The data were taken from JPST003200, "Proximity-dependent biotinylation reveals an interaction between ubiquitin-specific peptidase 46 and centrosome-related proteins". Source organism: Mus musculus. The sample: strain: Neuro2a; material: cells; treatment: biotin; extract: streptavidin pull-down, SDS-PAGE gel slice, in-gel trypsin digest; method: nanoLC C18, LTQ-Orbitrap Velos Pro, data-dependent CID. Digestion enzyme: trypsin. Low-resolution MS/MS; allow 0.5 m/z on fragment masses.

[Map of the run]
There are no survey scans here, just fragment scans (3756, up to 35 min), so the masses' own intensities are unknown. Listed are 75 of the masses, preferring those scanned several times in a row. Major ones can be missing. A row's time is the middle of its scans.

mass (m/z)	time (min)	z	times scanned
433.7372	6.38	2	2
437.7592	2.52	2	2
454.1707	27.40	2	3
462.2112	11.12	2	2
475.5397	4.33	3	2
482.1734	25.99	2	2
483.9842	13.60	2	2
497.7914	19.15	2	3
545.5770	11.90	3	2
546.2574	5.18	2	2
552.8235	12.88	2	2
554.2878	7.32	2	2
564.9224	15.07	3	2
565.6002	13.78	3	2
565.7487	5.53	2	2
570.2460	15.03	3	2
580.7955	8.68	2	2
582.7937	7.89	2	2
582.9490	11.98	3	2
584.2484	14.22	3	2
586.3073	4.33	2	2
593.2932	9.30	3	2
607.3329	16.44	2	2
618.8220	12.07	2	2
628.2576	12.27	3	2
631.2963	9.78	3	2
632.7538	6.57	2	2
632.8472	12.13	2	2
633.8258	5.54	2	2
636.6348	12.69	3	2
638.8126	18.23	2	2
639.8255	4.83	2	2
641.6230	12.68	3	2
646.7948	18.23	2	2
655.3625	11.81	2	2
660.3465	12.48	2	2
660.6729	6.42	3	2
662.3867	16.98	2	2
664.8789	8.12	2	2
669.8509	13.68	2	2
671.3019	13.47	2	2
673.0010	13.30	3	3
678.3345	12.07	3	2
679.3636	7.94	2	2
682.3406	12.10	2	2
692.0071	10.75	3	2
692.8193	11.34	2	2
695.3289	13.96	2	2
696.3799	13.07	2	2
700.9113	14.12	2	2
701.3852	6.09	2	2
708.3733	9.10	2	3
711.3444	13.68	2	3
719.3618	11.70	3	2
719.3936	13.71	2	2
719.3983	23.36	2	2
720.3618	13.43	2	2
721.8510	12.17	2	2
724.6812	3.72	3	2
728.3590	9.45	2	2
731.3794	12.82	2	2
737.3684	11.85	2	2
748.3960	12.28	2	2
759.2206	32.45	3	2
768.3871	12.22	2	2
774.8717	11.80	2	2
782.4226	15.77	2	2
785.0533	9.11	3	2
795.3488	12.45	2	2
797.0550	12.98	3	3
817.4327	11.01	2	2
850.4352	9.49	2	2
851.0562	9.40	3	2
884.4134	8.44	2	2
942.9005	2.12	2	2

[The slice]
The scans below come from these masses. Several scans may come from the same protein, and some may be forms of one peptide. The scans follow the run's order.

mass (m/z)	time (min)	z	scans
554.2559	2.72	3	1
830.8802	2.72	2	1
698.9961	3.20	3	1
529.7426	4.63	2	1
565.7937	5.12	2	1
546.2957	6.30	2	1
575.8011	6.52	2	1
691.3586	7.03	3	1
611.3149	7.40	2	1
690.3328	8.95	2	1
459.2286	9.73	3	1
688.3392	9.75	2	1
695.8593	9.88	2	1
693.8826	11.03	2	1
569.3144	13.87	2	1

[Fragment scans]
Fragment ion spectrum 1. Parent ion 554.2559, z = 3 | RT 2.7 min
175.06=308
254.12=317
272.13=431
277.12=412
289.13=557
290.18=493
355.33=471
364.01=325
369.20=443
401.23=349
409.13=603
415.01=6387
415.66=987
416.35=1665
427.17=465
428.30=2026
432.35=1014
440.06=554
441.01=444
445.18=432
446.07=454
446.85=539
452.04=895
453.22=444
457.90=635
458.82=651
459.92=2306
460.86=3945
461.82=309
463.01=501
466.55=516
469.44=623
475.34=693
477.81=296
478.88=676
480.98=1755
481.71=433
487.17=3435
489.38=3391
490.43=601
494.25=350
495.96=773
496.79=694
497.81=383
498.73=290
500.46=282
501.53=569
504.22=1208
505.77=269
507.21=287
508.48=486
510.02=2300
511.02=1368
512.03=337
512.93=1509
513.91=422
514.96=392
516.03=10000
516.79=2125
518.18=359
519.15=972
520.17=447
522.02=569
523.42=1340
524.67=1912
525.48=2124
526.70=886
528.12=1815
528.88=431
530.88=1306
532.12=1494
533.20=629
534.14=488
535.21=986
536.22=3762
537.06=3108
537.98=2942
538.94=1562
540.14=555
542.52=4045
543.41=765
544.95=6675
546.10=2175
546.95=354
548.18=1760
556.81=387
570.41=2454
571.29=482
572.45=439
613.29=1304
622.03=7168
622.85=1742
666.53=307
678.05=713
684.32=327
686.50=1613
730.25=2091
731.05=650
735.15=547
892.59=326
Peaks accounted for: 516.03 y16^3 or y11-H2O^2 | 622.03 y13^2 | 415.01 y13^3 | 460.86 y9^2 | 487.17 y15^3 | 489.38 y10^2 | 570.41 y6 | 730.25 y15^2 | 524.67 y11^2 | 416.35 y4 | 686.50 y14^2 | 613.29 b6 | 432.35 y8^2 | 571.29 y6 iso1 | 684.32 b7
Rank 1: DSSEHGAGGHRPGGPSR
Chance of being right: 99%

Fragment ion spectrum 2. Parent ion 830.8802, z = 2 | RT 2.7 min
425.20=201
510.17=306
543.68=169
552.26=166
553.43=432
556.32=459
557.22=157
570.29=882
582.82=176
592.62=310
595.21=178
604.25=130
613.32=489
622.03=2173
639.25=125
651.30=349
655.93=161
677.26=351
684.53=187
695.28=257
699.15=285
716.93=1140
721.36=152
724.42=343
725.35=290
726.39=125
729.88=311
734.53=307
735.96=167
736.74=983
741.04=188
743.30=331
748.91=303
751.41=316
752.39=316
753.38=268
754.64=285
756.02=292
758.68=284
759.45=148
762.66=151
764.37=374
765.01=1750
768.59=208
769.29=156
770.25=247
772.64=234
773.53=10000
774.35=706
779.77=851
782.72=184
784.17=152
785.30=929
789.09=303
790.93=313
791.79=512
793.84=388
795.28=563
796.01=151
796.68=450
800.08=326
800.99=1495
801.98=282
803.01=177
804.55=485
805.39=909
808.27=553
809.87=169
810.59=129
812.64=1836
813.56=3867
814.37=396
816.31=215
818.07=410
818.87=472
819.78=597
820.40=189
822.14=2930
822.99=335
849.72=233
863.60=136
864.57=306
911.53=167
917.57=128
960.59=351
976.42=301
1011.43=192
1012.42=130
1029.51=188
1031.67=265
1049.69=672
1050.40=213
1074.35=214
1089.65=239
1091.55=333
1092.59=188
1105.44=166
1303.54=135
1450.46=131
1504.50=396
Same neutral mass as scan 1, in a different charge state and at about the same time. The peaks in common include scan 1's b6, y6 and y13^2.
Peaks accounted for: 773.53 y16^2 | 822.14 p-H2O^2 | 622.03 y13^2 | 570.29 y6 | 613.32 b6 | 556.32 b5 | 960.59 y10-NH3 | 1091.55 b11 | 1031.67 y11-NH3 | 1092.59 b11 iso1 | 557.22 b5 iso1
Rank 1: DSSEHGAGGHRPGGPSR
Chance of being right: 99%

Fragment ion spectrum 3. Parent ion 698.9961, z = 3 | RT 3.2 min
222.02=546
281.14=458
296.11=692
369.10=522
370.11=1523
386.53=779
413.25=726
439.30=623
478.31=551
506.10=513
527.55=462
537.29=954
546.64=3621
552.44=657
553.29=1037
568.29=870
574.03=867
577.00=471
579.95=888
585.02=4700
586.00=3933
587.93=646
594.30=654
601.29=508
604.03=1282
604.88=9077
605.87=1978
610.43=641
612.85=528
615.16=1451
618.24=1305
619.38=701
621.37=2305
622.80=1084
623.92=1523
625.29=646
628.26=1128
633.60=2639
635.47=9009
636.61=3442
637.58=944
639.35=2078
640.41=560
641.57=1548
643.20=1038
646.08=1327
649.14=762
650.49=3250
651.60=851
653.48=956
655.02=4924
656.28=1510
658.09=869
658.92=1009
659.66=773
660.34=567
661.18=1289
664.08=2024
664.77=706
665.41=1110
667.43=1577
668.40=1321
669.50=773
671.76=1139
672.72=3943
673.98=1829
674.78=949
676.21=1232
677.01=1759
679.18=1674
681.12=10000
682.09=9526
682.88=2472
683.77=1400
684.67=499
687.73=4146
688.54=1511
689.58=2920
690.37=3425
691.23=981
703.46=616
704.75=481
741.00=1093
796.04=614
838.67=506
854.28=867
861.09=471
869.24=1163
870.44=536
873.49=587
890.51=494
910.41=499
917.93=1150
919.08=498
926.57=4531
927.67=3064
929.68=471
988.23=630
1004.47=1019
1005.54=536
Peaks accounted for: 926.57 y16^2 or b16^2 | 687.73 b12-H2O^2 | 672.72 y12^2 | 546.64 y10^2 | 650.49 b17^3 | 623.92 b10-H2O^2 | 615.16 b5 or y11^2 | 618.24 y16^3 or b16^3 | 869.24 y15^2 | 741.00 y13^2 | 1004.47 b8 | 703.46 y6 | 478.31 y4 | 1005.54 b8 iso1
Rank 1: DQDQQHDHPYGAPKPHPK
Chance of being right: 90%

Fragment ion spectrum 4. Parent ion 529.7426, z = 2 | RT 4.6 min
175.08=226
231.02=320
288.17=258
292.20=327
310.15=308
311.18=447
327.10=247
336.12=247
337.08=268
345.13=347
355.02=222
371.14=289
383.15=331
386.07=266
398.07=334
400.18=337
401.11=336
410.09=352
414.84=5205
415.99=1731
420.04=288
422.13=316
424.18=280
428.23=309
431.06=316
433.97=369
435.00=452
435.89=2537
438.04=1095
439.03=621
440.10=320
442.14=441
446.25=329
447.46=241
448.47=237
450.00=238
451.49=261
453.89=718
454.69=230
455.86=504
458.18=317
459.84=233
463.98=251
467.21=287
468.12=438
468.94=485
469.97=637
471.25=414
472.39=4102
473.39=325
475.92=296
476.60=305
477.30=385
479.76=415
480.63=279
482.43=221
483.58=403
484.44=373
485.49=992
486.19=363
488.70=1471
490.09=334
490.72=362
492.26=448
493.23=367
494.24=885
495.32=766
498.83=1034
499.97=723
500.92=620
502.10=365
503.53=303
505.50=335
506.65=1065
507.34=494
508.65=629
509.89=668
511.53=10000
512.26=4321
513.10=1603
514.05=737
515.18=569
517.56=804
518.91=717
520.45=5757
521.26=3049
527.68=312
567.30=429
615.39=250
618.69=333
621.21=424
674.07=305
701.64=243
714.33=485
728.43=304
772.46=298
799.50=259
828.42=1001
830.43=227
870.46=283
Peaks accounted for: 520.45 p-H2O^2 | 414.84 y7^2 | 472.39 y8^2 | 438.04 y3 | 828.42 y7 | 492.26 b5 | 567.30 y4 | 621.21 b6 | 345.13 b4 | 231.02 b2 | 288.17 b3 | 327.10 b4-H2O
Rank 1: DDGGFEYKK
Chance of being right: 95%

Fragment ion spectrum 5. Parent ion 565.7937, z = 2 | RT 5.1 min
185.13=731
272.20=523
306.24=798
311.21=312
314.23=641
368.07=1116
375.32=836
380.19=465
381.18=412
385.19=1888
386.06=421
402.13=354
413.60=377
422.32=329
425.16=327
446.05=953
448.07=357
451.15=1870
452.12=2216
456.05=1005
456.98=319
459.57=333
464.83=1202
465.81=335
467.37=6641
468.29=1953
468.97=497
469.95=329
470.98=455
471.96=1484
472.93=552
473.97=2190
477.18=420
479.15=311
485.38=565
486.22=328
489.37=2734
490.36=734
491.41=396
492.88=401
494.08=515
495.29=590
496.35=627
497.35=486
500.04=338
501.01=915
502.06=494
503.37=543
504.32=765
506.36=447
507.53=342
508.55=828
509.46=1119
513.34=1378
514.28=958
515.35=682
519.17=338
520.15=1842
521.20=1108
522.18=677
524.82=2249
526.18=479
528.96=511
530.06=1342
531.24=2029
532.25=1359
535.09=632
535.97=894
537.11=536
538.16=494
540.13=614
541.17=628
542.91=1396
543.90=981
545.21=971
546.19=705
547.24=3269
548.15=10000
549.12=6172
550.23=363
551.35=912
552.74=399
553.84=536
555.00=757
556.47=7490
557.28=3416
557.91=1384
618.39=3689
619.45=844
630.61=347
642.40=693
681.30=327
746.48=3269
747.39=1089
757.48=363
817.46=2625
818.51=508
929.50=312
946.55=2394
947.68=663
Peaks accounted for: 556.47 p-H2O^2 | 618.39 y5 | 746.48 y6 | 489.37 y4 | 817.46 y7 | 946.55 y8 | 473.97 y8^2 | 385.19 b4 | 513.34 b5 | 509.46 y9^2 | 747.39 y6 iso1 | 619.45 y5 iso1 | 375.32 y3 | 490.36 y4 iso1 | 185.13 b2 | 642.40 b6 | 947.68 y8 iso1 | 314.23 b3 | 496.35 b5-NH3 | 495.29 b5-H2O | 485.38 a5 | 818.51 y7 iso1 | 386.06 b4 iso1 | 929.50 y8-NH3
Rank 1: LAEAQENSLR
Chance of being right: 99%

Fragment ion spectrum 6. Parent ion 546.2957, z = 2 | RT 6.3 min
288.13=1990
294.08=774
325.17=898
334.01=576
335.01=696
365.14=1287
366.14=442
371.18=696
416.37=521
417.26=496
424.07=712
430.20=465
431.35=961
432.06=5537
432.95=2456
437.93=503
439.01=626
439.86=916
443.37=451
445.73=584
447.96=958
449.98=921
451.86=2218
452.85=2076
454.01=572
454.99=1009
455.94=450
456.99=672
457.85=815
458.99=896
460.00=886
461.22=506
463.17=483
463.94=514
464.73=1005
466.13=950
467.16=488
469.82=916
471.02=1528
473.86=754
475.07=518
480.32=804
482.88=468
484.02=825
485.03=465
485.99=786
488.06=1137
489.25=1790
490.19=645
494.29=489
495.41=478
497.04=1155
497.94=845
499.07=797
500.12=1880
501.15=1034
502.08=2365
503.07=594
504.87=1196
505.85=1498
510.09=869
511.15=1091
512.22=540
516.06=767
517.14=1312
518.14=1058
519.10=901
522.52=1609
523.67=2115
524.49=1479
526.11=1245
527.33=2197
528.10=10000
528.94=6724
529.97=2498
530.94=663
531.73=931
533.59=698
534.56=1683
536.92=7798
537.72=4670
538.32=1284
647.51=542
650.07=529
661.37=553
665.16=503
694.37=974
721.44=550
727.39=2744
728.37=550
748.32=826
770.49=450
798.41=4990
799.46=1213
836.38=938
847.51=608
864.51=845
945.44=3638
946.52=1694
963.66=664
Peaks accounted for: 536.92 p-H2O^2 | 798.41 b7 | 945.44 b8 | 727.39 b6 | 946.52 b8 iso1 | 365.14 y3 | 799.46 b7 iso1 | 836.38 y7 | 294.08 y2 | 371.18 b3 | 721.44 y6 | 728.37 b6 iso1 | 494.29 y4 | 366.14 y3 iso1
Rank 1: VRDINEAFK
Chance of being right: 99%

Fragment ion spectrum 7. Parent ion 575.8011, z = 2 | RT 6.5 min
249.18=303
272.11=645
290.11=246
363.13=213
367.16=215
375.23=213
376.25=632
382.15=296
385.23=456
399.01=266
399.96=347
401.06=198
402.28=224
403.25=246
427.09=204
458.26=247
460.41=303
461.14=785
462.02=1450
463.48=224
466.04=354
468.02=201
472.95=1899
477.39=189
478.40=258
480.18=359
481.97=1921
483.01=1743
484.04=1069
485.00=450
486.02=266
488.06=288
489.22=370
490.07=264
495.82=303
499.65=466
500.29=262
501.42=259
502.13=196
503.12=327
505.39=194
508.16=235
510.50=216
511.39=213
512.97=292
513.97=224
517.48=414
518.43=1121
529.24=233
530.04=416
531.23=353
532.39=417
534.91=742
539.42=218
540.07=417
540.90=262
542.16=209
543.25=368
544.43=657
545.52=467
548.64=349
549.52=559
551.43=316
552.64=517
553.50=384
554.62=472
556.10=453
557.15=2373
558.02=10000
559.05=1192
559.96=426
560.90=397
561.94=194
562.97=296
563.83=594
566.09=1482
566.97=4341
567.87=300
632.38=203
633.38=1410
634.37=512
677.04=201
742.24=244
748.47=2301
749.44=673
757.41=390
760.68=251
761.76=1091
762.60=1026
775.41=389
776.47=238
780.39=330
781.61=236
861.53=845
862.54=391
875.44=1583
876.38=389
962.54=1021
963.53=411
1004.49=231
Peaks accounted for: 566.97 p-H2O^2 | 748.47 y7 | 481.97 y9^2 | 472.95 y9-H2O^2 | 633.38 y6 | 518.43 b5 | 962.54 y9 | 861.53 y8 | 749.44 y7 iso1 | 272.11 b3-H2O | 376.25 y3 | 385.23 b4-H2O | 963.53 y9 iso1 | 862.54 y8 iso1 | 757.41 b8-H2O | 775.41 b8 | 500.29 b5-H2O | 403.25 b4 | 290.11 b3 | 776.47 b8 iso1 | 1004.49 b10
Rank 1: STTLDGSLTQK
Chance of being right: 99%

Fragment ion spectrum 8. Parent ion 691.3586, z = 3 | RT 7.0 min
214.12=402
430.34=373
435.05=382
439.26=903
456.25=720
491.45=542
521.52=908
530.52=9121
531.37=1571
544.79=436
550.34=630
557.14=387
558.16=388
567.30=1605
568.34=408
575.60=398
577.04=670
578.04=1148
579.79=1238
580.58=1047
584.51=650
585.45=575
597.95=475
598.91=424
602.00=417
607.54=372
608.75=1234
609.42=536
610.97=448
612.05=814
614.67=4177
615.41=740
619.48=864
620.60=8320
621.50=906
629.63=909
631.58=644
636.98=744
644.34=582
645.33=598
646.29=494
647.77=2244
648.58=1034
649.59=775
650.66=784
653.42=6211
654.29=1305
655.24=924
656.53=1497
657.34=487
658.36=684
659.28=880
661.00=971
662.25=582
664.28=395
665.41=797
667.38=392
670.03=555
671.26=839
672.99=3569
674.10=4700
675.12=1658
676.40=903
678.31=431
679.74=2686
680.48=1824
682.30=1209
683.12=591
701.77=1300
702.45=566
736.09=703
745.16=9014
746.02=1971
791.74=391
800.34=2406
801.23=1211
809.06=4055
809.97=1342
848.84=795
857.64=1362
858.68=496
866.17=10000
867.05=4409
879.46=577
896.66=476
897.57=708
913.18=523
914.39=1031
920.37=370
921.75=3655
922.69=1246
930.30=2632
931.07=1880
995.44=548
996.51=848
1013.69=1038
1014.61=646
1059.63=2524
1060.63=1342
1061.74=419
Peaks accounted for: 866.17 y16^2 | 530.52 y9^2 | 745.16 y14^2 | 620.60 y17^3 | 653.42 y18^3 or b7-H2O | 809.06 y15^2 | 672.99 y12^2 | 930.30 y17^2 | 1059.63 y9 | 567.30 b6-NH3 | 1060.63 y9 iso1 | 701.77 y13^2 | 579.79 y10^2 | 1013.69 b11 | 914.39 b10 | 629.63 y11^2 | 439.26 b5-NH3 | 619.48 y5 | 671.26 b7 | 456.25 b5 | 1014.61 b11 iso1 | 568.34 b6-NH3 iso1 | 214.12 b3
Rank 1: GGVQNQSGSVVPTEIKTENK
Chance of being right: 99%

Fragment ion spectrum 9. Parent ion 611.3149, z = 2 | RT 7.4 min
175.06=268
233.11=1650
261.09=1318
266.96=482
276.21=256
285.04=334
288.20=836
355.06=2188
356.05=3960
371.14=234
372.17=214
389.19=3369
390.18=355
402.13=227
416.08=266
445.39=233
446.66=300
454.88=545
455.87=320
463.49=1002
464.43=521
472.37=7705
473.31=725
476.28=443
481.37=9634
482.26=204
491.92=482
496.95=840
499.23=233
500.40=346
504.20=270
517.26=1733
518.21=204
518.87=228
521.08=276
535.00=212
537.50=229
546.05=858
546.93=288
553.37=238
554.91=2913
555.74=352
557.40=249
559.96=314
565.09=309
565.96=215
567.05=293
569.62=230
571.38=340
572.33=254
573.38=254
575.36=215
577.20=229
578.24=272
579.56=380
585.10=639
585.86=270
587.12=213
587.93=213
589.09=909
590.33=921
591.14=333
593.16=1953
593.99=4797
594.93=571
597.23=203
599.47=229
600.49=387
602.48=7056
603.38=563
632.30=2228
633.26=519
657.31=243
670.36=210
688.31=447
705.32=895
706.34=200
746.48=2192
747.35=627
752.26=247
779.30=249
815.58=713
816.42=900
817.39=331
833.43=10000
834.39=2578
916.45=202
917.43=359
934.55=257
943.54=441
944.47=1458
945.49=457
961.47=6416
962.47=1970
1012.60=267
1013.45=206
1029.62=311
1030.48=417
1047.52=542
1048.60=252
Peaks accounted for: 833.43 y7 | 481.37 y8^2 | 472.37 y8-H2O^2 | 602.48 p-H2O^2 | 961.47 y8 | 389.19 b3 or y3 | 554.91 y9^2 | 834.39 y7 iso1 | 632.30 y5 | 746.48 y6 | 962.47 y8 iso1 | 517.26 y4 | 233.11 a2 | 944.47 y8-NH3 | 261.09 b2 | 590.33 b5 | 816.42 y7-NH3 or b7-NH3 | 705.32 b6 | 288.20 y2 | 747.35 y6 iso1 | 1047.52 b9 | 633.26 y5 iso1 | 945.49 y8-NH3 iso1 | 688.31 b6-NH3 | 476.28 b4 | 943.54 y8-H2O | 1030.48 b9-NH3 | 917.43 b8-NH3 | 591.14 b5 iso1 | 175.06 y1 | 1048.60 b9 iso1 | 518.21 y4 iso1 | 916.45 b8-H2O | 706.34 b6 iso1
Rank 1: LFQSNDQTLR
Chance of being right: 99%

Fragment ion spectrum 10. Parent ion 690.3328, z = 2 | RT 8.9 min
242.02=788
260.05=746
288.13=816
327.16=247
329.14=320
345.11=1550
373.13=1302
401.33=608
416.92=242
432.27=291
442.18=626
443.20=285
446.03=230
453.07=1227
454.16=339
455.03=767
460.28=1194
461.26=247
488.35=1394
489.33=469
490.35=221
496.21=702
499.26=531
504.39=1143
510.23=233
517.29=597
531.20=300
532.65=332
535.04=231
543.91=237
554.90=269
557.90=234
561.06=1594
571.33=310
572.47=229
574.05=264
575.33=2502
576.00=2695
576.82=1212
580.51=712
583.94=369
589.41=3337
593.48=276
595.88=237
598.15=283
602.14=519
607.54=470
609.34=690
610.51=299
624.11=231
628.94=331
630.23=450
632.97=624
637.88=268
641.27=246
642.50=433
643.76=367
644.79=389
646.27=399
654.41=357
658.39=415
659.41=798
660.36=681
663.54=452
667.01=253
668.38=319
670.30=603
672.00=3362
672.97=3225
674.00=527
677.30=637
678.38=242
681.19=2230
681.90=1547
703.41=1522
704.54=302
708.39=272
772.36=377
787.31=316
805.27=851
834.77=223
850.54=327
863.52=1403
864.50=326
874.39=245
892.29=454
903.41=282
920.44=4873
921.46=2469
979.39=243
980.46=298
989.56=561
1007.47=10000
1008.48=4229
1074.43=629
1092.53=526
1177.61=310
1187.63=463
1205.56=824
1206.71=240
Peaks accounted for: 1007.47 y9 | 920.44 y8 | 1008.48 y9 iso1 | 589.41 y11^2 | 575.33 y5 | 921.46 y8 iso1 | 681.19 p-H2O^2 | 561.06 y10^2 | 345.11 a4 | 703.41 y6 | 863.52 y7 | 488.35 y4 | 373.13 b4 | 460.28 b5 | 504.39 y9^2 | 805.27 b8 | 1205.56 b12 | 288.13 y2 | 242.02 b3-H2O | 260.05 b3 | 677.30 b7 | 1074.43 b11-H2O | 442.18 b5-H2O | 401.33 y3 | 517.29 b6 | 989.56 y9-H2O | 499.26 b6-H2O | 1092.53 b11 | 489.33 y4 iso1 | 892.29 b9 | 864.50 y7 iso1 | 787.31 b8-H2O | 1177.61 y11 | 704.54 y6 iso1 | 903.41 y8-NH3 | 461.26 b5 iso1 | 874.39 b9-H2O | 979.39 b10 | 678.38 b7 iso1 | 1206.71 b12 iso1
Rank 1: DSGLSGC(cam)QSSLLR
Chance of being right: 99%

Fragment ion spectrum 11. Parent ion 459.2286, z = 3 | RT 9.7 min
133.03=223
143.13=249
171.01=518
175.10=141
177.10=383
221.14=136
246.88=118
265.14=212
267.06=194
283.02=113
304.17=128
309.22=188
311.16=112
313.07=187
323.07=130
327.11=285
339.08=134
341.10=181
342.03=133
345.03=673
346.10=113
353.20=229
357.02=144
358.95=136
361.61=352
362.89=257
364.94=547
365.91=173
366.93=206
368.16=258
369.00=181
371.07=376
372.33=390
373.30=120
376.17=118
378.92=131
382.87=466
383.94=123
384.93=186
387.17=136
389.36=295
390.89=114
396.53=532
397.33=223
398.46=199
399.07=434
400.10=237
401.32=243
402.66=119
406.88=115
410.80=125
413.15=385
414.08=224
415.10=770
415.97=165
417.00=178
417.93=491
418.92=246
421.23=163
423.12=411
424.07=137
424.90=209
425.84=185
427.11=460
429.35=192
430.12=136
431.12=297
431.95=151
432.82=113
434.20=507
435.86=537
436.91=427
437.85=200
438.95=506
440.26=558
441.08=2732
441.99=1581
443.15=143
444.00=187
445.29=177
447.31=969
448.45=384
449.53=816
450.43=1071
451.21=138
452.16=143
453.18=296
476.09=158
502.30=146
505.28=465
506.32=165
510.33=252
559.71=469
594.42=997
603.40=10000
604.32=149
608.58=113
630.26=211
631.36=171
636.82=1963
Peaks accounted for: 603.40 y11^2 | 594.42 y11-H2O^2 | 171.01 b2 | 434.20 y4 | 505.28 y5 | 143.13 a2 | 506.32 y5 iso1
Rank 1: GLSVHMDMASVTK
Chance of being right: 98%

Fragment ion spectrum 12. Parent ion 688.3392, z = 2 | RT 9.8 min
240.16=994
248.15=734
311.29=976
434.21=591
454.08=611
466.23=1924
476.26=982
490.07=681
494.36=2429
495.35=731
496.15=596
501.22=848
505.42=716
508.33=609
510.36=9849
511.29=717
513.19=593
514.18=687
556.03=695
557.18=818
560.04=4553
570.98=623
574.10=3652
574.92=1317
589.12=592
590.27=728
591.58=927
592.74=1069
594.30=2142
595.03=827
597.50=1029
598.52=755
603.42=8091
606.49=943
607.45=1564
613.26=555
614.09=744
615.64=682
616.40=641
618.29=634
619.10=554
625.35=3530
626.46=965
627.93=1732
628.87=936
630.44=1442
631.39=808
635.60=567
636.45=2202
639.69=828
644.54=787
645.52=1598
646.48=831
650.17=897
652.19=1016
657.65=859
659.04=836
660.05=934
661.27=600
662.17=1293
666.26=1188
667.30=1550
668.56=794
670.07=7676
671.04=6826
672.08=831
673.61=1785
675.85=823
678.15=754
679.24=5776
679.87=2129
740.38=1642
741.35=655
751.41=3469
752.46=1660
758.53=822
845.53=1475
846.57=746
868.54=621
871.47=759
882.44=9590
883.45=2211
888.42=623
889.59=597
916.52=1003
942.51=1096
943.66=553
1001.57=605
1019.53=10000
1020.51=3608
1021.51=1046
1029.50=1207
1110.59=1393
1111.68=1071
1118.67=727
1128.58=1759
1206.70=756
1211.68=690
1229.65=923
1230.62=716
Same neutral mass as scan 11, at another charge and at about the same time. The peaks in common include that scan's y4, y5 and y11^2.
Peaks accounted for: 1019.53 y9 | 510.36 y9^2 | 882.44 y8 | 603.42 y11^2 | 679.24 p-H2O^2 | 560.04 y10^2 | 1020.51 y9 iso1 | 625.35 b6 | 751.41 y7 | 494.36 b5 | 883.45 y8 iso1 | 636.45 y6 | 466.23 a5 | 1128.58 b11 | 752.46 y7 iso1 | 740.38 b7 | 607.45 b6-H2O | 1110.59 b11-H2O | 1029.50 b10 | 942.51 b9 | 1111.68 b11-H2O iso1 | 240.16 b3-H2O | 476.26 b5-H2O | 626.46 b6 iso1 | 660.05 y12^2 | 1229.65 b12 | 871.47 b8 | 248.15 y2 | 495.35 b5 iso1 | 1118.67 y10 | 505.42 y5 | 1230.62 b12 iso1 | 1211.68 b12-H2O | 741.35 b7 iso1 | 618.29 y6-H2O | 434.21 y4 | 943.66 b9 iso1
Rank 1: GLSVHMDMASVTK
Chance of being right: 99%

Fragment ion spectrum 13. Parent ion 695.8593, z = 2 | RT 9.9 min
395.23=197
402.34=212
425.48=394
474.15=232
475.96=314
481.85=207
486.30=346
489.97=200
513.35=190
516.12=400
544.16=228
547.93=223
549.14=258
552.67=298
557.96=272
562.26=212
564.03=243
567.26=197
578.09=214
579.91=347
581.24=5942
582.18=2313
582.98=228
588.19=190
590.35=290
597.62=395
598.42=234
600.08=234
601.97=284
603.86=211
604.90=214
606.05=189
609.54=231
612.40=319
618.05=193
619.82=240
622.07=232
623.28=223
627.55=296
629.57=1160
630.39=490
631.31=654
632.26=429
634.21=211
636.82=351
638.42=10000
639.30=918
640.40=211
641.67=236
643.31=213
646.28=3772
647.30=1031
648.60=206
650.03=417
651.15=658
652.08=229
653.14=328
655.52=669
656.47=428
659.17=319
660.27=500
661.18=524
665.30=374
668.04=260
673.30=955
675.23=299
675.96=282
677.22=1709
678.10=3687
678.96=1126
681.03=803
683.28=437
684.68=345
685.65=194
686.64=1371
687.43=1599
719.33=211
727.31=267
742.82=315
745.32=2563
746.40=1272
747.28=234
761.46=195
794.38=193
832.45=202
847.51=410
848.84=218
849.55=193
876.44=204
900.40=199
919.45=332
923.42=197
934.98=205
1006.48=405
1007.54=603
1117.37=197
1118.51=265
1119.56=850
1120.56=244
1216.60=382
Peaks accounted for: 638.42 y11^2 | 646.28 y5 | 745.32 b7 | 686.64 p-H2O^2 | 746.40 b7 iso1 | 647.30 y5 iso1 | 1119.56 y10 | 1006.48 y9 | 1216.60 b11 | 919.45 y8 | 727.31 b7-H2O | 1120.56 y10 iso1 | 402.34 y3 | 876.44 b8
Rank 1: DRLSASDMLQVR
Chance of being right: 99%

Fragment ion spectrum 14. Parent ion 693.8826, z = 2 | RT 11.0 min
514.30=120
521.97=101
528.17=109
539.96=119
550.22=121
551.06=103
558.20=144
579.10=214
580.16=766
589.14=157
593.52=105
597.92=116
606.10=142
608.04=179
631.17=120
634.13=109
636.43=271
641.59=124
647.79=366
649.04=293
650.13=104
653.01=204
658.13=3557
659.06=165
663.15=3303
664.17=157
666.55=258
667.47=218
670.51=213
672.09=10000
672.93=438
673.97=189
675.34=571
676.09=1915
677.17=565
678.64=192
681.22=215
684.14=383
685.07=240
Peaks accounted for: no ion series assigned
Rank 1: unassigned

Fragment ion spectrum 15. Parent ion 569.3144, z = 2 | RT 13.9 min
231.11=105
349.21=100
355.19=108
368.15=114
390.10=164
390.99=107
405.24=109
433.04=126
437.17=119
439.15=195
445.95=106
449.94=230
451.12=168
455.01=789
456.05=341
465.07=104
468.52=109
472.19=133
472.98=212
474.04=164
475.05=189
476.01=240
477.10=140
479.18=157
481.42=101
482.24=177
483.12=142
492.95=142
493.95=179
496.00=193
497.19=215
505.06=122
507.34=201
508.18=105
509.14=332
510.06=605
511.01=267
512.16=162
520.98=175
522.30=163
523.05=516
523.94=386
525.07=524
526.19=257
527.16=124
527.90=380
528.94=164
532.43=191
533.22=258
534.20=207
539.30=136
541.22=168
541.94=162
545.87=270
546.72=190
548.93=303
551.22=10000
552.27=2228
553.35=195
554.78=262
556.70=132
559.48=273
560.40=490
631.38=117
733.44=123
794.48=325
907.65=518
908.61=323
Peaks accounted for: 907.65 y7 | 560.40 p-H2O^2 | 794.48 y6 | 908.61 y7 iso1 | 507.34 b4
Rank 1: VMLYLLEEK
Chance of being right: 90%

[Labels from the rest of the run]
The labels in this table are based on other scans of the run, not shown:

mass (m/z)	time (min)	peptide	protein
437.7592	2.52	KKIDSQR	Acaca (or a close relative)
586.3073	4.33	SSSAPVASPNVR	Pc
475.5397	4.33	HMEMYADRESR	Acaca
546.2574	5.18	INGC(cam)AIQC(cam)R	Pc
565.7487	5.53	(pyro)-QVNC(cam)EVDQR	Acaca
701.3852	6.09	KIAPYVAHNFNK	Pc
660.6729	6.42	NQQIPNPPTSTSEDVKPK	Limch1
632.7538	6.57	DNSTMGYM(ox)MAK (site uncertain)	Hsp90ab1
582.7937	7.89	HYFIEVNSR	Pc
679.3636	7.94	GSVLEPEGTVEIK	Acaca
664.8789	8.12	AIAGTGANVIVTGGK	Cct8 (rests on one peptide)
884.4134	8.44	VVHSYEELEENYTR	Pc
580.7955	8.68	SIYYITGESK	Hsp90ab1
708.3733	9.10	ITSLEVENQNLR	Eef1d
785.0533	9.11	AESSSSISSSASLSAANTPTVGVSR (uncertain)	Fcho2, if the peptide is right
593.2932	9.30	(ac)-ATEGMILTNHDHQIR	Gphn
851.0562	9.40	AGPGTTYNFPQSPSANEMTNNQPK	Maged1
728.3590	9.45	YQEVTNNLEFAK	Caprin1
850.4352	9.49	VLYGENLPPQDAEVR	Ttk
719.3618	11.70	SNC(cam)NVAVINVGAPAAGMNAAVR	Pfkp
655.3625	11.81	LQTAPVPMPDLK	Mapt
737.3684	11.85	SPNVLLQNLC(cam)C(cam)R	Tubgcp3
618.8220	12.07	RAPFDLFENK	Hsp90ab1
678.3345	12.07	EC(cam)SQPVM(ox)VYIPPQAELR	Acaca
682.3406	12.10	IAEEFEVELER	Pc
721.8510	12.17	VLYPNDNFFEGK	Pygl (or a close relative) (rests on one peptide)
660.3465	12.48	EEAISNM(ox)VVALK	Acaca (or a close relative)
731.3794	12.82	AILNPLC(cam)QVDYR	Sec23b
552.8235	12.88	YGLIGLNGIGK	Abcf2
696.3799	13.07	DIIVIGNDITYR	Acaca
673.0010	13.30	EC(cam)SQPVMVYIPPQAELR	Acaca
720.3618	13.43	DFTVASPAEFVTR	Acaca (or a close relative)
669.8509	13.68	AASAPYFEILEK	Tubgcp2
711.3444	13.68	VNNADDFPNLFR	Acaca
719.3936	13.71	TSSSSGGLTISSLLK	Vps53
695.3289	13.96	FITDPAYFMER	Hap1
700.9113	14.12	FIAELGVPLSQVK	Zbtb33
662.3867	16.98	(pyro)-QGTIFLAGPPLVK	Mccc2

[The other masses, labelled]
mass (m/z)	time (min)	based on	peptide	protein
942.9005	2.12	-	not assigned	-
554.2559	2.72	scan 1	DSSEHGAGGHRPGGPSR	Dvl2
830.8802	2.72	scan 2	DSSEHGAGGHRPGGPSR	Dvl2
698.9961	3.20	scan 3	DQDQQHDHPYGAPKPHPK	Hap1
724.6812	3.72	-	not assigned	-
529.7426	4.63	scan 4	DDGGFEYKK	Copg2
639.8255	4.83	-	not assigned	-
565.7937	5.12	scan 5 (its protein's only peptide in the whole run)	LAEAQENSLR	Cntrob (rests on one peptide)
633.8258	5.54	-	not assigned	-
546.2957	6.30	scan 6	VRDINEAFK	Tcf12 (or a close relative)
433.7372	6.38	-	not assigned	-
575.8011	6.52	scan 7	STTLDGSLTQK	Zbtb33
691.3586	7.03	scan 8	GGVQNQSGSVVPTEIKTENK	Tcf12
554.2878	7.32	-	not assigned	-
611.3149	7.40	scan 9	LFQSNDQTLR	Copg2
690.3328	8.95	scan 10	DSGLSGC(cam)QSSLLR	Tcf12
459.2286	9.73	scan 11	GLSVHMDMASVTK	Dvl2
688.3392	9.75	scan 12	GLSVHMDMASVTK	Dvl2
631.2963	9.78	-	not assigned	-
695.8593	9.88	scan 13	DRLSASDMLQVR	Wdr48
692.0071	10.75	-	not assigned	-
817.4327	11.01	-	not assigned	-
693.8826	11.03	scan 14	not assigned	-
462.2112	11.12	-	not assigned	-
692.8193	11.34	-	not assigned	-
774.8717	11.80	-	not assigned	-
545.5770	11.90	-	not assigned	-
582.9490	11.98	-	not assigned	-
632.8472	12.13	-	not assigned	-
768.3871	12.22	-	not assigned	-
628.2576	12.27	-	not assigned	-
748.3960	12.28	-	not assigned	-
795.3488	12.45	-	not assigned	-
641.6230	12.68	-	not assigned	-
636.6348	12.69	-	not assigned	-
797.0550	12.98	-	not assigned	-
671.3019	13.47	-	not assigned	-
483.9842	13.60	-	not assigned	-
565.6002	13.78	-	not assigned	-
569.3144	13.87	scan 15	VMLYLLEEK	Hap1
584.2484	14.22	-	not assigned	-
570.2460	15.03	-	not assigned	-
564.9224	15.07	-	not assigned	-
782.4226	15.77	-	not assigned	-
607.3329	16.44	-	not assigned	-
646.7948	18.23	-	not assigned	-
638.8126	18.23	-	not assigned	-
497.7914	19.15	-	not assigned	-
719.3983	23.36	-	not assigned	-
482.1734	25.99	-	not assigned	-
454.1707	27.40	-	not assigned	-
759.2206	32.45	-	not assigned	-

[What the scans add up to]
- Scans 1, 2, 11 and 12: 2 peptides of Segment polarity protein dishevelled homolog DVL-2 (Dvl2, Q60838). These scans cover residues 168-184 and 416-428 of its 736 residues.
- Scans 3 and 15: 2 peptides of Huntingtin-associated protein 1 (Hap1, O35668). These scans cover residues 148-156 and 240-257 of its 628 residues.
- Scans 4 and 9: 2 peptides of Coatomer subunit gamma-2 (Copg2, Q9QXK3). These scans cover residues 76-85 and 407-415 of its 871 residues.
- Scans 6, 8 and 10: 3 peptides of Transcription factor 12 (Tcf12, Q61286). These scans cover residues 123-135, 528-547 and 614-622 of its 706 residues. 1 of the peptides could also come from a close relative.